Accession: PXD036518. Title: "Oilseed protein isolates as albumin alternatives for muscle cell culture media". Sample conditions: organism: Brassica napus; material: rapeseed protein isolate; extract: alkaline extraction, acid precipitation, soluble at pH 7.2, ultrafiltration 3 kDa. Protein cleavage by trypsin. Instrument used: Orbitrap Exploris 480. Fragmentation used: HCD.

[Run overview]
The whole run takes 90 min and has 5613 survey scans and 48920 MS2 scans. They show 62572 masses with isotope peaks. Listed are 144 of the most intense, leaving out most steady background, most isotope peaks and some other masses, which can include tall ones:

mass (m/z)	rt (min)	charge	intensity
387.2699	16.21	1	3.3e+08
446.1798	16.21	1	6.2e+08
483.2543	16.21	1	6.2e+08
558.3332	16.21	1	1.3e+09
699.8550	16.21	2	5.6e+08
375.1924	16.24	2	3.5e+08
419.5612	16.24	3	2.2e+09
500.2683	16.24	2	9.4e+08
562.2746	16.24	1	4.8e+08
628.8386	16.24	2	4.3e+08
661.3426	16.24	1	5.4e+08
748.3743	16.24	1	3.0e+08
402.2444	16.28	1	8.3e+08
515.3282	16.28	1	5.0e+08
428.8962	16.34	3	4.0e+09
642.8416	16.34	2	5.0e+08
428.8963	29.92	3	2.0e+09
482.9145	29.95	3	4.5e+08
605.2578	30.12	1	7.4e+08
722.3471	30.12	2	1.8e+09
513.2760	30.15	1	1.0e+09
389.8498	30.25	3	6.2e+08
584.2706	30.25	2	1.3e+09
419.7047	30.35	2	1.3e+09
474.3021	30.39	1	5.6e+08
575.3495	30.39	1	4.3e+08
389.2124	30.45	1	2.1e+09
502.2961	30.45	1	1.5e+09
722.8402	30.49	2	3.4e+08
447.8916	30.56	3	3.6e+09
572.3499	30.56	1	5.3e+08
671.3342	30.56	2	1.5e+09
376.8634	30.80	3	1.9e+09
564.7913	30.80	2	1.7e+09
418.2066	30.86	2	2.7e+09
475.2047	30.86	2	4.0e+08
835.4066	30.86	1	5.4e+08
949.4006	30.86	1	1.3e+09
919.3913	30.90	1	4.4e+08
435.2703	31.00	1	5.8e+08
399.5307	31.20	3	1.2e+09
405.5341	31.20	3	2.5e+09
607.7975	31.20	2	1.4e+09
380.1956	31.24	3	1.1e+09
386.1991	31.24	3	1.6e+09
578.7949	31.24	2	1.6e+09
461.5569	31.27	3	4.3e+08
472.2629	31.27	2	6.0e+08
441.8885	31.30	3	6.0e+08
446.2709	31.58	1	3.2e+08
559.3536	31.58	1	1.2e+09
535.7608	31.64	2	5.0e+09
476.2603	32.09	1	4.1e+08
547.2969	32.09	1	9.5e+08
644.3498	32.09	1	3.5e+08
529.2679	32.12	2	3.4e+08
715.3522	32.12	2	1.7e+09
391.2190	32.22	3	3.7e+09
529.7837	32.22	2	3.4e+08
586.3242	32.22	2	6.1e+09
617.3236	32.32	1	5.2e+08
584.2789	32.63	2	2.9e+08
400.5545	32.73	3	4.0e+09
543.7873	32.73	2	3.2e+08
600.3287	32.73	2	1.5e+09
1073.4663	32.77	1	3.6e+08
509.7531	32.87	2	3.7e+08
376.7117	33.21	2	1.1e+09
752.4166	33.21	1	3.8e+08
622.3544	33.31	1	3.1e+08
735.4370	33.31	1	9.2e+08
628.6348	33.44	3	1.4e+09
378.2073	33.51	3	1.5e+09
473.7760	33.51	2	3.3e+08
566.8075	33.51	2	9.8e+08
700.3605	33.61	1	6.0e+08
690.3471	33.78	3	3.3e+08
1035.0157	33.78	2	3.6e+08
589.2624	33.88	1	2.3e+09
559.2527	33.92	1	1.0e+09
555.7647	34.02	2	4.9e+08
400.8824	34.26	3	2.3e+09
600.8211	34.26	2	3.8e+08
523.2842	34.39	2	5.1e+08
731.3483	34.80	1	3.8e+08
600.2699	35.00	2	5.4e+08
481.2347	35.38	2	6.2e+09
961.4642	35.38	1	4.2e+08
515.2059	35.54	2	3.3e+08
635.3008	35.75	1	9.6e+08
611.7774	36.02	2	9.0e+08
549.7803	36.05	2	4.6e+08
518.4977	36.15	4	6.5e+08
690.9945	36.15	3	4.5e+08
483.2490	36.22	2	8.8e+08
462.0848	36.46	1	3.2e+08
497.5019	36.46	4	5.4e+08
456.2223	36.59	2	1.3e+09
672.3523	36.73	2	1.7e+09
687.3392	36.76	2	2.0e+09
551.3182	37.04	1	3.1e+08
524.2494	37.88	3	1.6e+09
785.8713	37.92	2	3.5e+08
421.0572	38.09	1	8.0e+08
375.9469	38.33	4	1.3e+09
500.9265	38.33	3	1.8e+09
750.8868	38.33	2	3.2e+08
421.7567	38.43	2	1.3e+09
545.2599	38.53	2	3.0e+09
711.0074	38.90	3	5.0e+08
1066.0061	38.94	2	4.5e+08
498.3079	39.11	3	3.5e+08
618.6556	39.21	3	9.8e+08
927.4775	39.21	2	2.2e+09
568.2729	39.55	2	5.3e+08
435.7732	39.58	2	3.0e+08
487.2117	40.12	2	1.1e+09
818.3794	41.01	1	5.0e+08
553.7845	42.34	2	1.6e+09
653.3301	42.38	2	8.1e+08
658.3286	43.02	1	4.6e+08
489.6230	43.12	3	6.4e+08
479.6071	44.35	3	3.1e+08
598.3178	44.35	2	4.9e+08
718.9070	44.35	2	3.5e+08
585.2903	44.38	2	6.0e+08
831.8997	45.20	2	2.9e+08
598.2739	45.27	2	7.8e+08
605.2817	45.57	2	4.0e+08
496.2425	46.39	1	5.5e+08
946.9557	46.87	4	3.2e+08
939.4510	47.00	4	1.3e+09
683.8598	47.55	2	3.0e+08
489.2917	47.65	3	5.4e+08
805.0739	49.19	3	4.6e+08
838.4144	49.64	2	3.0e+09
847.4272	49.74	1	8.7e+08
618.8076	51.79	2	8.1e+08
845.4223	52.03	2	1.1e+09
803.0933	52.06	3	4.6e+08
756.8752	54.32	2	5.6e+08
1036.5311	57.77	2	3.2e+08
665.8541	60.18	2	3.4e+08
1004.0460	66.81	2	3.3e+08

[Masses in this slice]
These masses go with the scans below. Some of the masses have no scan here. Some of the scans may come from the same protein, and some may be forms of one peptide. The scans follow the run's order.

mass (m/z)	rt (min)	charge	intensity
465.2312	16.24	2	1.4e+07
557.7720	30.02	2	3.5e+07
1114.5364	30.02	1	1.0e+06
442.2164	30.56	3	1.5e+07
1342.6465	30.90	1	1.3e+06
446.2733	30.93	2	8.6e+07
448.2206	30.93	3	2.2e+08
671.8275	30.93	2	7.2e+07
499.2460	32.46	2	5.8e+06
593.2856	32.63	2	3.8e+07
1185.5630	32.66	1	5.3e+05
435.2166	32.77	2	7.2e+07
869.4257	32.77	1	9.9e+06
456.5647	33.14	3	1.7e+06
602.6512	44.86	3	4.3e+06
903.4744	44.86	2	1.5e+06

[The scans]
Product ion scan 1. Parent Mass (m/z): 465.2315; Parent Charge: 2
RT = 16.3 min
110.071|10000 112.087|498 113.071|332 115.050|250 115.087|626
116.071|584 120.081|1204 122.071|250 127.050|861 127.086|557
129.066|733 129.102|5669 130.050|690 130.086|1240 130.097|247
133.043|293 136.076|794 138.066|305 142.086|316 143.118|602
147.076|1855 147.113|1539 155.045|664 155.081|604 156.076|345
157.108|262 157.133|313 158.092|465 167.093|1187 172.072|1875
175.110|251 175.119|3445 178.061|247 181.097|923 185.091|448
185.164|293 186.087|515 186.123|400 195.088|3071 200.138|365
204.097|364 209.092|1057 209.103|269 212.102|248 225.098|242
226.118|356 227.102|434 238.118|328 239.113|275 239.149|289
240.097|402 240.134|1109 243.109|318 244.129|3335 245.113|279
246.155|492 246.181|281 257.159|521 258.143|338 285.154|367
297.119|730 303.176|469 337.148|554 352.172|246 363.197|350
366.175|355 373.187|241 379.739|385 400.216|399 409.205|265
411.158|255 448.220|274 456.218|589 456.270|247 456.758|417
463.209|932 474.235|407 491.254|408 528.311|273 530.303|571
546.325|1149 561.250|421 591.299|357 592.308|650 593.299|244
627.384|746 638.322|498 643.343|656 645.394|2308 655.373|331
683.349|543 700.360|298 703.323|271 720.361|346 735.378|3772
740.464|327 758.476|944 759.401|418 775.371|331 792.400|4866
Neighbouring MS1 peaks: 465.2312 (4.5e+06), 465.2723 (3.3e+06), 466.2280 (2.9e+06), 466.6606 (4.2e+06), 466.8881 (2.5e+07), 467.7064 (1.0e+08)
Fragment matches:
ion	m/z
y_1+ +R	175.119
y_3+ +ST	363.197
y_4+ +Q	491.254
y_5+ +F	638.322
y_6+ +P	735.378
y_7+ +G	792.400
b_2+ +HG	195.088
y_1-H2O+	157.108
y_1-NH3+	158.092
y_4-NH3+	474.235
y_7-NH3+	775.371
a_2+	167.093
PFQ internal	373.187
H immonium	110.071
R-NH3 immonium	112.087
F immonium	120.081
Top hit: HGPFQSTR (prob. 99%)

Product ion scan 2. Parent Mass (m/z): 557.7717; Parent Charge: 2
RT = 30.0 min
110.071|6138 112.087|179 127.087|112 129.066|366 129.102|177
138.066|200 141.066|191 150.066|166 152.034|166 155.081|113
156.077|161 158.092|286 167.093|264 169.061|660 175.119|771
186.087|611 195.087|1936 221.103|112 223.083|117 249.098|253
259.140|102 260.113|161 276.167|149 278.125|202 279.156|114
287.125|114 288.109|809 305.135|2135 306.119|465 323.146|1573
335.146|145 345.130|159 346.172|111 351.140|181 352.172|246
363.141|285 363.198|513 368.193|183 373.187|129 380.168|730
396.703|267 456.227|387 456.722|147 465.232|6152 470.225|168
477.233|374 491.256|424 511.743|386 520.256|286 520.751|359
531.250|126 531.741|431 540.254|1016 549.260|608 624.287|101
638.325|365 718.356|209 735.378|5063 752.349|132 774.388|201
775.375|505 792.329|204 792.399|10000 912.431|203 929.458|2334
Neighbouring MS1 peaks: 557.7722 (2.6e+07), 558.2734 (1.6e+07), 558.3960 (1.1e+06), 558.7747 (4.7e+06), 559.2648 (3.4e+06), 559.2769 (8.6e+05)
Compared with scan 1, this peptide measures about 185.08 Da heavier. Shared peaks include that scan's y_1+, y_3+, y_4+, y_5+, y_6+ and y_7+. Shifted by that mass: that scan's b_2+ to 380.168 (b_4+ here).
Fragment matches:
ion	m/z
y_1+ +R	175.119
y_2+ +T	276.167
y_3+ +S	363.198
y_4+ +Q	491.256
y_5+ +F	638.325
y_6+ +P	735.378
y_6++	368.193
y_7+ +G	792.399
y_7++	396.703
y_8+ +H	929.458
y_8++	465.232
b_2+ +GQ	186.087
b_3+ +H	323.146
b_4+ +G	380.168
b_6+ +PF	624.287
b_7+ +Q	752.349
y_2-NH3+	259.140
y_3-NH3+	346.172
y_6-NH3+	718.356
y_7-H2O+	774.388
y_7-NH3+	775.375
y_8-NH3+	912.431
y_8-H2O++	456.227
y_8-NH3++	456.722
y_9-H2O++	520.256
y_9-NH3++	520.751
b_2-NH3+	169.061
b_3-H2O+	305.135
b_3-NH3+	306.119
b_4-NH3+	363.141
a_2+	158.092
a_4+	352.172
parent-NH3++	549.260
GP-CO internal	127.087
GP internal	155.081
HG-CO internal	167.093
HG internal	195.087
PFQ internal	373.187
H immonium	110.071
R-NH3 immonium	112.087
Top hit: GQHGPFQSTR (prob. 99%)

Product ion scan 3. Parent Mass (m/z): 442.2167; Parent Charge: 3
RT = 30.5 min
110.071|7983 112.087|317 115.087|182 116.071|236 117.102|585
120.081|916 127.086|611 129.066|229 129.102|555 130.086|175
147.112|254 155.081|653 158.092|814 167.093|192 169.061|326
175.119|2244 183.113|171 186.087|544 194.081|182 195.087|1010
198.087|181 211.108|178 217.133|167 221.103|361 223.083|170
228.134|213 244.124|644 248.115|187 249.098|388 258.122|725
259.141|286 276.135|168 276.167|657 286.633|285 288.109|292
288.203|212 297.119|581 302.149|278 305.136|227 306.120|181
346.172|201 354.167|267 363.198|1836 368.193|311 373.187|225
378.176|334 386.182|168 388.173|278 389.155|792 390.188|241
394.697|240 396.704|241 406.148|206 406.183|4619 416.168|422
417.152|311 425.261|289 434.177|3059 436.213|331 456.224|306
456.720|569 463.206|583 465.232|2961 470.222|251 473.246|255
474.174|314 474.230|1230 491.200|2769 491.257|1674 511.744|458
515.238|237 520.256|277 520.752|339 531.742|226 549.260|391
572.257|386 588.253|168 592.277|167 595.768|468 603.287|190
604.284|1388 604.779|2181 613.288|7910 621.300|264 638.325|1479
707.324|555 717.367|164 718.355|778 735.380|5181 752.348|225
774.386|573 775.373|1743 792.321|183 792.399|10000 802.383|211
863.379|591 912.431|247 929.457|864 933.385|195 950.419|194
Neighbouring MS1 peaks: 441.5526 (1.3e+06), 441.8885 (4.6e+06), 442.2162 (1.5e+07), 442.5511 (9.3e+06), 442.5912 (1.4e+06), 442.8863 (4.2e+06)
Against scan 2, this peptide measures about 210.10 Da heavier. The peaks in common include scan 2's y_4+, y_5+, y_6+, y_6++, y_7+, y_7++, y_8+ and y_8++.
Fragment matches:
ion	m/z
y_1+ +R	175.119
y_2+ +T	276.167
y_3+ +S	363.198
y_4+ +Q	491.257
y_5+ +F	638.325
y_6+ +P	735.380
y_6++	368.193
y_7+ +G	792.399
y_7++	396.704
y_8+ +H	929.457
y_8++	465.232
y_9++ +Q(-nh3)	520.752
y_10++ +G	549.260
y_11++ +Q	613.288
b_2+ +VQ	228.134
y_1-NH3+	158.092
y_2-NH3+	259.141
y_3-NH3+	346.172
y_4-H2O+	473.246
y_4-NH3+	474.230
y_5-NH3+	621.300
y_6-H2O+	717.367
y_6-NH3+	718.355
y_7-H2O+	774.386
y_7-NH3+	775.373
y_8-NH3+	912.431
y_8-H2O++	456.224
y_8-NH3++	456.720
y_9-H2O++	511.744
y_11-H2O++	604.284
y_11-NH3++	604.779
b_2-NH3+	211.108
b_4-H2O+	378.176
b_5-H2O+	515.238
b_5-H2O++	258.122
b_6-H2O+	572.257
b_6-H2O++	286.633
parent-H2O+++	436.213
GP-CO internal	127.086
GP internal	155.081
HG-CO internal	167.093
GQ(-nh3) internal	169.061
QG internal	186.087
HG internal	195.087
Q(-nh3)H-CO internal	221.103
Q(-nh3)H internal	249.098
FQ internal	276.135
QGQ(-nh3) internal	297.119
GPF internal	302.149
GQ(-nh3)H internal	306.120
PFQ internal	373.187
QGQ(-nh3)H internal	434.177
H immonium	110.071
R-NH3 immonium	112.087
F immonium	120.081
Top hit: VQGQ(-nh3)HGPFQSTR (prob. 70%)

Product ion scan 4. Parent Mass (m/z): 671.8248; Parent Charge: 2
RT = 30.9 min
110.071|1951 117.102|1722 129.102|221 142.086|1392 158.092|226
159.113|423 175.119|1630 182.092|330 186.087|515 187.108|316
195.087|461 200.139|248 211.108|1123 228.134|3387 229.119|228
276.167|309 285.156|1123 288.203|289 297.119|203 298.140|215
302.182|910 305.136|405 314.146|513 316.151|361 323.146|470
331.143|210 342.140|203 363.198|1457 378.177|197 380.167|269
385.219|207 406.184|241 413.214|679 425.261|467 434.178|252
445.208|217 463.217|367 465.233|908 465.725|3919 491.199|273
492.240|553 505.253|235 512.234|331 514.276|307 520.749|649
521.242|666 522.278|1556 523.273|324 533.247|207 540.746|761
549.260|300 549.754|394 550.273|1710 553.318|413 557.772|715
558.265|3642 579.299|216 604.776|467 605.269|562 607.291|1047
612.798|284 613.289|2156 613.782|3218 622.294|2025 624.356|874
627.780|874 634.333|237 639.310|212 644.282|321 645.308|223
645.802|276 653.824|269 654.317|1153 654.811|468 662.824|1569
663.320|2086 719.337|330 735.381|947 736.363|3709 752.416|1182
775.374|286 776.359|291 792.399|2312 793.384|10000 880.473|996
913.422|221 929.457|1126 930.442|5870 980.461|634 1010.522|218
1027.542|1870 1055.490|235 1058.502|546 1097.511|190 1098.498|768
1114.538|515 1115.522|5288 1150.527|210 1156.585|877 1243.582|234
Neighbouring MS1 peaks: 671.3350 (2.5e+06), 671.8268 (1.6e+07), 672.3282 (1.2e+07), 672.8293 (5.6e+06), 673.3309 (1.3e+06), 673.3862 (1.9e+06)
Relative to scan 2, the neutral mass is about 228.11 Da heavier. Shared peaks include scan 2's y_1+, y_2+ and y_3+. Shifted by that mass: that scan's b_7+ to 980.461 (b_9+ here).
Fragment matches:
ion	m/z
y_1+ +R	175.119
y_2+ +T	276.167
y_3+ +S	363.198
y_4+ +Q(deam)	492.240
y_5+ +F	639.310
y_6+ +P	736.363
y_7+ +G	793.384
y_8+ +H	930.442
y_8++	465.725
y_9+ +Q	1058.502
y_10+ +G	1115.522
y_10++	558.265
y_11+ +Q	1243.582
y_11++	622.294
b_2+ +VQ	228.134
b_3+ +G	285.156
b_4+ +Q	413.214
b_5+ +H	550.273
b_6+ +G	607.291
b_9+ +PFQ(deam)	980.461
y_1-NH3+	158.092
y_6-NH3+	719.337
y_7-H2O+	775.374
y_7-NH3+	776.359
y_8-NH3+	913.422
y_9-H2O++	520.749
y_9-NH3++	521.242
y_10-H2O+	1097.511
y_10-NH3+	1098.498
y_10-H2O++	549.260
y_10-NH3++	549.754
y_11-H2O++	613.289
y_11-NH3++	613.782
b_2-NH3+	211.108
b_5-NH3+	533.247
b_11-H2O+	1150.527
a_2+	200.139
a_4+	385.219
a_5+	522.278
a_6+	579.299
parent-H2O++	662.824
parent-NH3++	663.320
QG internal	186.087
HG internal	195.087
QGQ internal	314.146
GQH internal	323.146
GQHG internal	380.167
H immonium	110.071
Top hit: VQGQHGPFQ(deam)STR (prob. 99%)

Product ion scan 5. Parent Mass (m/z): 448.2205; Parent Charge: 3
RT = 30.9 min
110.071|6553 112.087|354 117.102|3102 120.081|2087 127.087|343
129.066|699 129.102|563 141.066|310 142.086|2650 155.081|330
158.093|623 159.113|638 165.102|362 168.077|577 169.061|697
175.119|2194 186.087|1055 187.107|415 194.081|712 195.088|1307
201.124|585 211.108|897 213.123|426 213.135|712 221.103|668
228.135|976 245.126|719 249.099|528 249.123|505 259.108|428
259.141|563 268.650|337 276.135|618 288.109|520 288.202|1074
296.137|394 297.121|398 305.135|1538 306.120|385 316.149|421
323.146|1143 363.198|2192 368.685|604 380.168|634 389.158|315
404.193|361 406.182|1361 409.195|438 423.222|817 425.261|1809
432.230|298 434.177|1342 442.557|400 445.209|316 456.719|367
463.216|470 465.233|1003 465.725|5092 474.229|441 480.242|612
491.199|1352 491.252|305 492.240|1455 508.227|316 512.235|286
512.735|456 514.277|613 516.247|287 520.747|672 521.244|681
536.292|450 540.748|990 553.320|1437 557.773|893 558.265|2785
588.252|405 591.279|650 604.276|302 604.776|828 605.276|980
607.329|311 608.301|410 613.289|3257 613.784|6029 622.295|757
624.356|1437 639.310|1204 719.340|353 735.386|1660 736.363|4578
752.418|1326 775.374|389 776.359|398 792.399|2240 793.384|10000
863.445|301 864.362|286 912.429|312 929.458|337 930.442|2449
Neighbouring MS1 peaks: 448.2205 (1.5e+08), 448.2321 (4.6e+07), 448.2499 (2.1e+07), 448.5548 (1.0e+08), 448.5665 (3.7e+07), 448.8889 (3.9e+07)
Same neutral mass as scan 4, at another charge and at about the same time. The peaks in common include that scan's y_4+, y_5+, y_6+, y_7+, y_8+, y_8++, y_10++ and y_11++.
Fragment matches:
ion	m/z
y_1+ +R	175.119
y_3+ +ST	363.198
y_4+ +Q(deam)	492.240
y_5+ +F	639.310
y_6+ +P	736.363
y_6++	368.685
y_7+ +G	793.384
y_8+ +H	930.442
y_8++	465.725
y_10++ +GQ	558.265
y_11++ +Q	622.295
b_2+ +VQ	228.135
y_1-NH3+	158.093
y_2-NH3+	259.141
y_4-H2O+	474.229
y_6-NH3+	719.340
y_7-H2O+	775.374
y_7-NH3+	776.359
y_8-H2O+	912.429
y_8-H2O++	456.719
y_9-H2O++	520.747
y_9-NH3++	521.244
y_11-H2O++	613.289
y_11-NH3++	613.784
b_2-NH3+	211.108
GP-CO internal	127.087
GP internal	155.081
QG internal	186.087
HG internal	195.088
GQH internal	323.146
GQHG internal	380.168
H immonium	110.071
R-NH3 immonium	112.087
F immonium	120.081
Top hit: VQGQHGPFQ(deam)STR (prob. 99%)

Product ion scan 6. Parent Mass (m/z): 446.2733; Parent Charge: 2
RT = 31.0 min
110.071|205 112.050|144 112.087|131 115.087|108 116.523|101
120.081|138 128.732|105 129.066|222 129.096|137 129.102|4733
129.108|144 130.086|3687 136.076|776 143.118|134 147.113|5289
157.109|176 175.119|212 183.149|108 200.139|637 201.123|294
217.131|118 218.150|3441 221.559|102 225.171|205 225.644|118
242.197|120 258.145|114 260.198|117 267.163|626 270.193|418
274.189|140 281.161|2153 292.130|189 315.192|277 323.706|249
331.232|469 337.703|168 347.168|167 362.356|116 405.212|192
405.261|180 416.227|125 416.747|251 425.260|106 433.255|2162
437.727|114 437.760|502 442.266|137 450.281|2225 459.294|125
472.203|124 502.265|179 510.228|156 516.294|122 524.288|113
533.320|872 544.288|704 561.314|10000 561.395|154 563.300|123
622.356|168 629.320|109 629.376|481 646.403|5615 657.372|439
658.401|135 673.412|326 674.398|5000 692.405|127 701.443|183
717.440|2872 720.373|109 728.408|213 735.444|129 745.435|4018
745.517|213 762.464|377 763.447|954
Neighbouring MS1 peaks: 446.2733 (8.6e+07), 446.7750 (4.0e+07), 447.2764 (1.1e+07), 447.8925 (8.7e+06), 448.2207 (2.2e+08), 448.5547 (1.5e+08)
Fragment matches:
ion	m/z
y_1+ +K	147.113
y_2+ +A	218.150
y_3+ +I	331.232
y_4+ +Q	459.294
y_5+ +Y	622.356
y_6+ +I	735.444
b_2+ +RI	270.193
b_3+ +Y	433.255
b_4+ +Q	561.314
b_4++	281.161
b_5+ +I	674.398
b_5++	337.703
b_6+ +A	745.435
y_1-H2O+	129.102
y_1-NH3+	130.086
y_2-H2O+	200.139
y_2-NH3+	201.123
y_4-NH3+	442.266
b_3-NH3+	416.227
b_4-NH3+	544.288
b_5-NH3+	657.372
b_6-NH3+	728.408
a_2+	242.197
a_3+	405.261
a_4+	533.320
a_5+	646.403
a_6+	717.440
parent-NH3++	437.760
YQ internal	292.130
IYQ internal	405.212
R-NH3 immonium	112.087
Y immonium	136.076
Top hit: RIYQIAK (prob. 99%)

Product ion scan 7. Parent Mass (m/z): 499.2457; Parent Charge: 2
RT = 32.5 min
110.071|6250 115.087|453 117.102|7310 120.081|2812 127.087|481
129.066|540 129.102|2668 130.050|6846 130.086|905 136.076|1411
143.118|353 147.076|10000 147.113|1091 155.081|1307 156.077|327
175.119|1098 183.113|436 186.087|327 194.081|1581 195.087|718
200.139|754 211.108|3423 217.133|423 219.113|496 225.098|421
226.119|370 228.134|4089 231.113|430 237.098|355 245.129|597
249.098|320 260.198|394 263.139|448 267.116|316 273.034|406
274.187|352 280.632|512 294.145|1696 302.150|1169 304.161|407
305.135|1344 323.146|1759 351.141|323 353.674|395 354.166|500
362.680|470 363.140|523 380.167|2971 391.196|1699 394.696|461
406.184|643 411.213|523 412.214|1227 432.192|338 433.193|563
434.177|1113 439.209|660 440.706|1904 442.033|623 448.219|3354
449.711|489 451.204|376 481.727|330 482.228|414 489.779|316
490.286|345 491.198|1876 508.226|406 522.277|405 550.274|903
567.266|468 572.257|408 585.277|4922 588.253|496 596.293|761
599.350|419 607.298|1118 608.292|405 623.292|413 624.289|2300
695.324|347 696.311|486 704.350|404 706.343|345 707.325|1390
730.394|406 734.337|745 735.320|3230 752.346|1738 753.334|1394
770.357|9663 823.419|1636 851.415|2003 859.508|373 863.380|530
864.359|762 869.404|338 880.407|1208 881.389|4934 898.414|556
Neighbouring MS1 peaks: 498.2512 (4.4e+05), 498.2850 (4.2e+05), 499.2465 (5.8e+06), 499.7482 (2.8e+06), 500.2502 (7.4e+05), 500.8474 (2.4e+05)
Relative to scan 4, the neutral mass is about 345.16 Da lighter. Shared peaks include that scan's b_2+, b_5+ and b_6+. Moved by the same mass: that scan's y_5+ to 294.145 (y_2+ here), y_6+ to 391.196 (y_3+ here), y_7+ to 448.219 (y_4+ here), y_8+ to 585.277 (y_5+ here), y_10+ to 770.357 (y_7+ here).
Fragment matches:
ion	m/z
y_1+ +Q	147.076
y_2+ +F	294.145
y_3+ +P	391.196
y_4+ +G	448.219
y_5+ +H	585.277
y_7+ +GQ	770.357
y_8+ +Q	898.414
y_8++	449.711
b_2+ +VQ	228.134
b_5+ +GQH	550.274
b_6+ +G	607.298
b_7+ +P	704.350
b_8+ +F	851.415
y_1-H2O+	129.066
y_1-NH3+	130.050
y_6-NH3+	696.311
y_7-NH3+	753.334
y_8-NH3+	881.389
b_2-NH3+	211.108
a_2+	200.139
a_5+	522.277
a_8+	823.419
GP-CO internal	127.087
GP internal	155.081
QG internal	186.087
HG internal	195.087
PF-CO internal	217.133
PF internal	245.129
GPF internal	302.150
GQH internal	323.146
GQHG internal	380.167
HGPF internal	439.209
QGQH internal	451.204
H immonium	110.071
F immonium	120.081
Top hit: VQGQHGPFQ (prob. 99%)

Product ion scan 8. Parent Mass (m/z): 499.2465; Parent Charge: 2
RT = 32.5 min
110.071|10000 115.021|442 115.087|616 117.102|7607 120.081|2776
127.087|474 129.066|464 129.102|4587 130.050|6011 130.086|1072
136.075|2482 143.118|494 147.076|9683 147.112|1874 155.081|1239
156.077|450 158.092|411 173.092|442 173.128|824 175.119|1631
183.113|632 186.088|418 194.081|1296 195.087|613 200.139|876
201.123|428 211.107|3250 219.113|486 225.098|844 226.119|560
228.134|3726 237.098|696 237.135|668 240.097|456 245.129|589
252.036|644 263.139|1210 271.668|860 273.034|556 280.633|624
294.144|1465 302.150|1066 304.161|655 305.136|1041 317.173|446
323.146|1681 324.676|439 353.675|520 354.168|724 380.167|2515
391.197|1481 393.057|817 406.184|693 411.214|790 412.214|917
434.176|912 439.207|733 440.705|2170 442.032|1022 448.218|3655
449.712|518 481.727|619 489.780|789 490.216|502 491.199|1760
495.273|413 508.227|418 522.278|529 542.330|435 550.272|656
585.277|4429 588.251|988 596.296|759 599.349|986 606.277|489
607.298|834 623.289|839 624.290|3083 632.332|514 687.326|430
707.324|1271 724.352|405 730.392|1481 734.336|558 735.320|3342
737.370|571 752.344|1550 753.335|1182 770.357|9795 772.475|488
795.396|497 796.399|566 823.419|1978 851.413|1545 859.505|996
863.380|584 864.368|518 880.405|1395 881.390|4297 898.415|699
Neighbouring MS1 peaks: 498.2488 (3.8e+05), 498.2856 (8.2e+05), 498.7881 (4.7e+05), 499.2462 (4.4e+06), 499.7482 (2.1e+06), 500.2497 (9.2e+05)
Same precursor as scan 7 and at about the same time. Shared peaks include scan 7's y_1+, y_2+, y_3+, y_4+, y_5+, y_7+, y_8+ and y_8++.
Fragment matches:
ion	m/z
y_1+ +Q	147.076
y_2+ +F	294.144
y_3+ +P	391.197
y_4+ +G	448.218
y_5+ +H	585.277
y_7+ +GQ	770.357
y_8+ +Q	898.415
y_8++	449.712
b_2+ +VQ	228.134
b_5+ +GQH	550.272
b_6+ +G	607.298
b_8+ +PF	851.413
y_1-H2O+	129.066
y_1-NH3+	130.050
y_7-NH3+	753.335
y_8-NH3+	881.390
b_2-NH3+	211.107
b_7-NH3+	687.326
a_2+	200.139
a_5+	522.278
a_8+	823.419
GP-CO internal	127.087
GP internal	155.081
QG-CO internal	158.092
QG internal	186.088
HG internal	195.087
PF internal	245.129
GPF internal	302.150
GQH internal	323.146
GQHG internal	380.167
HGPF internal	439.207
H immonium	110.071
F immonium	120.081
Top hit: VQGQHGPFQ (prob. 99%)

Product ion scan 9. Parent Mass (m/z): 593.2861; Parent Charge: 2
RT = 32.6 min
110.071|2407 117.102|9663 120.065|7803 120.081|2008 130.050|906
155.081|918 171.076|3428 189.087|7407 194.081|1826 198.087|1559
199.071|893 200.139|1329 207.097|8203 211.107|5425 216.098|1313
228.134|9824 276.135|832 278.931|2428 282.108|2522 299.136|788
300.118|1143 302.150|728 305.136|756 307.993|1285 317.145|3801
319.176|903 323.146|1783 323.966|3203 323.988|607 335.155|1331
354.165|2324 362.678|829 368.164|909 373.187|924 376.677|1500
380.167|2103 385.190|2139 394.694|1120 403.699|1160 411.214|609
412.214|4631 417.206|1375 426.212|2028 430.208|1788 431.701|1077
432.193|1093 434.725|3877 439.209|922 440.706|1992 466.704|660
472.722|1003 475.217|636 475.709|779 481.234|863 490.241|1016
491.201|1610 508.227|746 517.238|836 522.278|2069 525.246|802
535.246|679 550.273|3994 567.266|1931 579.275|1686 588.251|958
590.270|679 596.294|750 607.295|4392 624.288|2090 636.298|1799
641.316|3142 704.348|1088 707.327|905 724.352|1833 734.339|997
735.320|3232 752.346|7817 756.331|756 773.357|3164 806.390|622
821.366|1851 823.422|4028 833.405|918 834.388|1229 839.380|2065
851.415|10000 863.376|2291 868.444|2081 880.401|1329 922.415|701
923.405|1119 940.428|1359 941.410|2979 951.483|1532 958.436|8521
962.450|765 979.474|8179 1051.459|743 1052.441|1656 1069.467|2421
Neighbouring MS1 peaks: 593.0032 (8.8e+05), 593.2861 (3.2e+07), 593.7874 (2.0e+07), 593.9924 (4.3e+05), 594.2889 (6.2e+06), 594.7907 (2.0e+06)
Compared with scan 8, this peptide measures about 188.08 Da heavier. The peaks in common include that scan's b_2+, b_5+, b_6+ and b_8+. Shifted by that mass: scan 8's y_1+ to 335.155 (y_3+ here), y_3+ to 579.275 (y_5+ here), y_4+ to 636.298 (y_6+ here), y_5+ to 773.357 (y_7+ here), y_7+ to 958.436 (y_9+ here).
Fragment matches:
ion	m/z
y_1+ +T	120.065
y_2+ +S	207.097
y_3+ +Q	335.155
y_5+ +PF	579.275
y_6+ +G	636.298
y_7+ +H	773.357
y_9+ +GQ	958.436
b_2+ +VQ	228.134
b_5+ +GQH	550.273
b_6+ +G	607.295
b_7+ +P	704.348
b_8+ +F	851.415
b_8++	426.212
b_9+ +Q	979.474
b_9++	490.241
y_2-H2O+	189.087
y_3-H2O+	317.145
y_7-NH3+	756.331
y_9-H2O+	940.428
y_9-NH3+	941.410
y_10-NH3+	1069.467
b_2-NH3+	211.107
b_6-NH3+	590.270
b_8-H2O+	833.405
b_8-NH3+	834.388
b_8-H2O++	417.206
b_9-NH3+	962.450
b_9-H2O++	481.234
b_10-NH3++	525.246
a_2+	200.139
a_5+	522.278
a_8+	823.422
a_9+	951.483
GP internal	155.081
QS-H2O internal	198.087
QS internal	216.098
FQ internal	276.135
GPF internal	302.150
GQH internal	323.146
PFQ internal	373.187
GQHG internal	380.167
GPFQ internal	430.208
HGPF internal	439.209
H immonium	110.071
F immonium	120.081
Top hit: VQGQHGPFQST (prob. 99%)

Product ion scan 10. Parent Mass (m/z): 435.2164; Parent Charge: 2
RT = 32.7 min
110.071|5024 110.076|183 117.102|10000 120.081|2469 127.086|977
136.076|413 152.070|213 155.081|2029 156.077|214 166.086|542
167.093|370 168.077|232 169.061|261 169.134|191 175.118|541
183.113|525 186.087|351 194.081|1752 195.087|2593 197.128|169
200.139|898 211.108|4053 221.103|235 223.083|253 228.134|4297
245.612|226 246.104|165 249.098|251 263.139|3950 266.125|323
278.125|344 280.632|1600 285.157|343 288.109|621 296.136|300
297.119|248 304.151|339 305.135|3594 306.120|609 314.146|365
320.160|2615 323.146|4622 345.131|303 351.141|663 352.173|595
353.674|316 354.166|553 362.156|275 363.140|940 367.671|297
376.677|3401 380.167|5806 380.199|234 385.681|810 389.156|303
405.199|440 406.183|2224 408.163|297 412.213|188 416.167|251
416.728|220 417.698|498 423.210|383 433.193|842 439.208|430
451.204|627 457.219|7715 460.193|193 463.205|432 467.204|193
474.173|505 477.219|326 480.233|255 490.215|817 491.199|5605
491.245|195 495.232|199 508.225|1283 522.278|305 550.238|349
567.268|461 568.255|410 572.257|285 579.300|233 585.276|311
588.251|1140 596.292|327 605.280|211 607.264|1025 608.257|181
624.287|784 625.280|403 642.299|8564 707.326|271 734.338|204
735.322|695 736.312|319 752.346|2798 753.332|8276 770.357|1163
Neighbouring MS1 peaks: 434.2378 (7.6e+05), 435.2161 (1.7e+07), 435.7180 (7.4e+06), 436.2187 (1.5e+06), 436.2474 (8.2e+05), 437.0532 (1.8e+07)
Relative to scan 7, this peptide measures about 128.06 Da lighter. Shared peaks include scan 7's b_2+. Shifted by that mass: that scan's y_2+ to 166.086 (y_1+ here), y_3+ to 263.139 (y_2+ here), y_4+ to 320.160 (y_3+ here), y_5+ to 457.219 (y_4+ here), y_7+ to 642.299 (y_6+ here).
Fragment matches:
ion	m/z
y_1+ +F	166.086
y_2+ +P	263.139
y_3+ +G	320.160
y_4+ +H	457.219
y_5+ +Q	585.276
y_6+ +G	642.299
y_7+ +Q	770.357
y_7++	385.681
b_2+ +VQ	228.134
b_3+ +G	285.157
b_6++ +QHG	304.151
y_4-H2O+	439.208
y_5-NH3+	568.255
y_7-NH3+	753.332
b_2-NH3+	211.108
a_2+	200.139
GP-CO internal	127.086
GP internal	155.081
HG-CO internal	167.093
QG internal	186.087
HG internal	195.087
QH internal	266.125
QGQ internal	314.146
GQH internal	323.146
GQHG internal	380.167
QGQH internal	451.204
H immonium	110.071
F immonium	120.081
Top hit: VQGQHGPF (prob. 99%)

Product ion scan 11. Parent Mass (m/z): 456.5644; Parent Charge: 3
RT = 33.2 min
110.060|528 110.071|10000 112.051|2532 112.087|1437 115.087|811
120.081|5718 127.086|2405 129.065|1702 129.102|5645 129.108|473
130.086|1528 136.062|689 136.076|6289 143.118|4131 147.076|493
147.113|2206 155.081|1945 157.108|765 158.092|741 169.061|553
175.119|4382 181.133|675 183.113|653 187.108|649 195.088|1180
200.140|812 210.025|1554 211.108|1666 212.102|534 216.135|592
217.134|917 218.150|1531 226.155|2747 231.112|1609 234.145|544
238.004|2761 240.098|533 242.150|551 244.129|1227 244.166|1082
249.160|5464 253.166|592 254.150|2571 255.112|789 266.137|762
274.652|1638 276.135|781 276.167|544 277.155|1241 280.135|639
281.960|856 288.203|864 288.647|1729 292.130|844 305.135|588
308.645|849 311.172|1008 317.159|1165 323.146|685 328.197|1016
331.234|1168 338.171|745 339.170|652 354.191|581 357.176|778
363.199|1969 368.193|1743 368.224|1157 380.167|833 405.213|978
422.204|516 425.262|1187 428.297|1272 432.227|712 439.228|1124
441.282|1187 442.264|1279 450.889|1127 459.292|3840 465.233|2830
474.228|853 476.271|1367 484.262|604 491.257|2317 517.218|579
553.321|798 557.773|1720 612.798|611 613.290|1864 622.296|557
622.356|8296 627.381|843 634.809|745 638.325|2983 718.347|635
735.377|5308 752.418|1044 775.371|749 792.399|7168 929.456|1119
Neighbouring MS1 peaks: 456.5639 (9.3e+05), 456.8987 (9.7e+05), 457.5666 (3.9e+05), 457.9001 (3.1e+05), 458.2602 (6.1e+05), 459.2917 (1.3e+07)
Compared with scan 4, this peptide measures about 25.04 Da heavier. Shared peaks include that scan's y_1+, y_2+ and y_3+.
Fragment matches:
ion	m/z
y_1+ +R	175.119
y_2+ +T	276.167
y_3+ +S	363.199
y_4+ +Q	491.257
y_5+ +F	638.325
y_6+ +P	735.377
y_6++	368.193
y_7+ +G	792.399
y_8+ +H	929.456
y_8++	465.233
y_10++ +GQ	557.773
b_2+ +(+26)-VQ	254.150
b_3+ +G	311.172
b_4+ +Q	439.228
b_5++ +H	288.647
b_6++ +G	317.159
y_1-H2O+	157.108
y_1-NH3+	158.092
y_4-NH3+	474.228
y_6-NH3+	718.347
y_7-NH3+	775.371
y_11-H2O++	612.798
y_11-NH3++	613.290
b_4-NH3+	422.204
b_5-NH3++	280.135
b_6-NH3++	308.645
a_2+	226.155
parent-NH3+++	450.889
GP-CO internal	127.086
GP internal	155.081
HG internal	195.088
FQ internal	276.135
GQH internal	323.146
GQHG internal	380.167
H immonium	110.071
R-NH3 immonium	112.087
F immonium	120.081
Top hit: (+26)-VQGQHGPFQSTR (prob. 80%)

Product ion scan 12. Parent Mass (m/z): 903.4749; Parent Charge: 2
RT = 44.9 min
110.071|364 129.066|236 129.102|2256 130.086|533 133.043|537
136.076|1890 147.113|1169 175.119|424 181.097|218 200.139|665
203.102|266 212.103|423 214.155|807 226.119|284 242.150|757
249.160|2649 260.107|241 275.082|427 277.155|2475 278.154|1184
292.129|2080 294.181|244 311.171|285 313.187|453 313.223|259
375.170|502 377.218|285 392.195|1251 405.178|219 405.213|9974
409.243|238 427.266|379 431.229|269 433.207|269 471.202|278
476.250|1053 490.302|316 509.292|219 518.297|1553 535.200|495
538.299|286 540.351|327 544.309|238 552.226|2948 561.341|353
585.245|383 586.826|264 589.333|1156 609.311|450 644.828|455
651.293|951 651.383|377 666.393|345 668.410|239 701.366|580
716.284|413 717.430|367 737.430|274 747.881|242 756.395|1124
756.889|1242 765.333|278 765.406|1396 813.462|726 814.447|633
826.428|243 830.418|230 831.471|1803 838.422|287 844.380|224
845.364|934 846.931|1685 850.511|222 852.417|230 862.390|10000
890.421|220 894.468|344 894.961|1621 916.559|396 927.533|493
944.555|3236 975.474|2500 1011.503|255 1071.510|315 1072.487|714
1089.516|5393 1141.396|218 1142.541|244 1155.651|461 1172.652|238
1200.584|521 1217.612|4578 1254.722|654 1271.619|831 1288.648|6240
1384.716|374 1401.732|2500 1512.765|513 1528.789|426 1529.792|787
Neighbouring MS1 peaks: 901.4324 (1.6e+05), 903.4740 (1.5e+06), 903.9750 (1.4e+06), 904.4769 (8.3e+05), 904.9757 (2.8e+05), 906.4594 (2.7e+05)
Fragment matches:
ion	m/z
y_1+ +K	147.113
y_2+ +M	278.154
y_3+ +N	392.195
y_4+ +C(cam)	552.226
y_5+ +V	651.293
y_6+ +N	765.333
y_7+ +P	862.390
y_8+ +L	975.474
y_9+ +N	1089.516
y_10+ +K	1217.612
y_10++	609.311
y_11+ +A	1288.648
y_11++	644.828
y_12+ +I	1401.732
y_12++	701.366
y_13+ +Q	1529.792
y_13++	765.406
y_14++ +Y	846.931
b_2+ +IY	277.155
b_3+ +Q	405.213
b_4+ +I	518.297
b_5+ +A	589.333
b_6+ +K	717.430
b_7+ +N	831.471
b_8+ +L	944.555
b_10+ +PN	1155.651
b_11+ +V	1254.722
b_13+ +C(cam)N	1528.789
b_14++ +M	830.418
y_1-H2O+	129.102
y_1-NH3+	130.086
y_3-NH3+	375.170
y_4-NH3+	535.200
y_7-NH3+	845.364
y_9-NH3+	1072.487
y_10-NH3+	1200.584
y_11-NH3+	1271.619
y_12-NH3+	1384.716
y_13-NH3+	1512.765
y_13-NH3++	756.889
y_14-NH3++	838.422
b_7-H2O+	813.462
b_7-NH3+	814.447
b_8-NH3+	927.533
a_2+	249.160
a_3+	377.218
a_4+	490.302
a_5+	561.341
a_8+	916.559
parent-H2O++	894.468
parent-NH3++	894.961
AK internal	200.139
PN internal	212.103
QI-CO internal	214.155
QI internal	242.150
VC(cam) internal	260.107
C(cam)N internal	275.082
YQ internal	292.129
PNV internal	311.171
QIA internal	313.187
IAK internal	313.223
IAKN internal	427.266
PNVC(cam) internal	471.202
YQIA internal	476.250
PNVC(cam)N internal	585.245
PNVC(cam)NM internal	716.284
C(cam) immonium	133.043
Y immonium	136.076
Top hit: IYQIAKNLPNVC(cam)NMK (prob. 99%)

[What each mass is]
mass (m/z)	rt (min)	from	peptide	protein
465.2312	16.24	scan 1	HGPFQSTR	Napin-1A (P24565)
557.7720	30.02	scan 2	GQHGPFQSTR	Napin-1A (P24565)
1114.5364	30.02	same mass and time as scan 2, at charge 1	GQHGPFQSTR	Napin-1A (P24565)
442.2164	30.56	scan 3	VQGQ(-nh3)HGPFQSTR (uncertain)	Napin-1A (P24565), if the peptide is right
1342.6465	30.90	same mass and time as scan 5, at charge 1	VQGQHGPFQ(deam)STR	Napin-1A (P24565)
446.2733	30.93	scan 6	RIYQIAK	Napin-1A (P24565)
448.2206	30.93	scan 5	VQGQHGPFQ(deam)STR	Napin-1A (P24565)
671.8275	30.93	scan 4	VQGQHGPFQ(deam)STR	Napin-1A (P24565)
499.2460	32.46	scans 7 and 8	VQGQHGPFQ	Napin-1A (P24565)
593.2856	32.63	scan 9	VQGQHGPFQST	Napin-1A (P24565)
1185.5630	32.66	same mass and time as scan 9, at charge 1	VQGQHGPFQST	Napin-1A (P24565)
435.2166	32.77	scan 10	VQGQHGPF	Napin-1A (P24565)
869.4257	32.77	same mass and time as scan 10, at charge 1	VQGQHGPF	Napin-1A (P24565)
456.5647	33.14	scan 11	(+26)-VQGQHGPFQSTR (uncertain)	Napin-1A (P24565), if the peptide is right
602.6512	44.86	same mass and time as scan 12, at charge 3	IYQIAKNLPNVC(cam)NMK	Napin-1A (P24565)
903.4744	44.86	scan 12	IYQIAKNLPNVC(cam)NMK	Napin-1A (P24565)

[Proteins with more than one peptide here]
- Scans 1, 2, 4, 5, 6, 7, 8, 9, 10 and 12: 8 peptides of Napin-1A (P24565). These scans cover residues 70-96 of its 110 residues. Scans 3 and 11 may belong here too.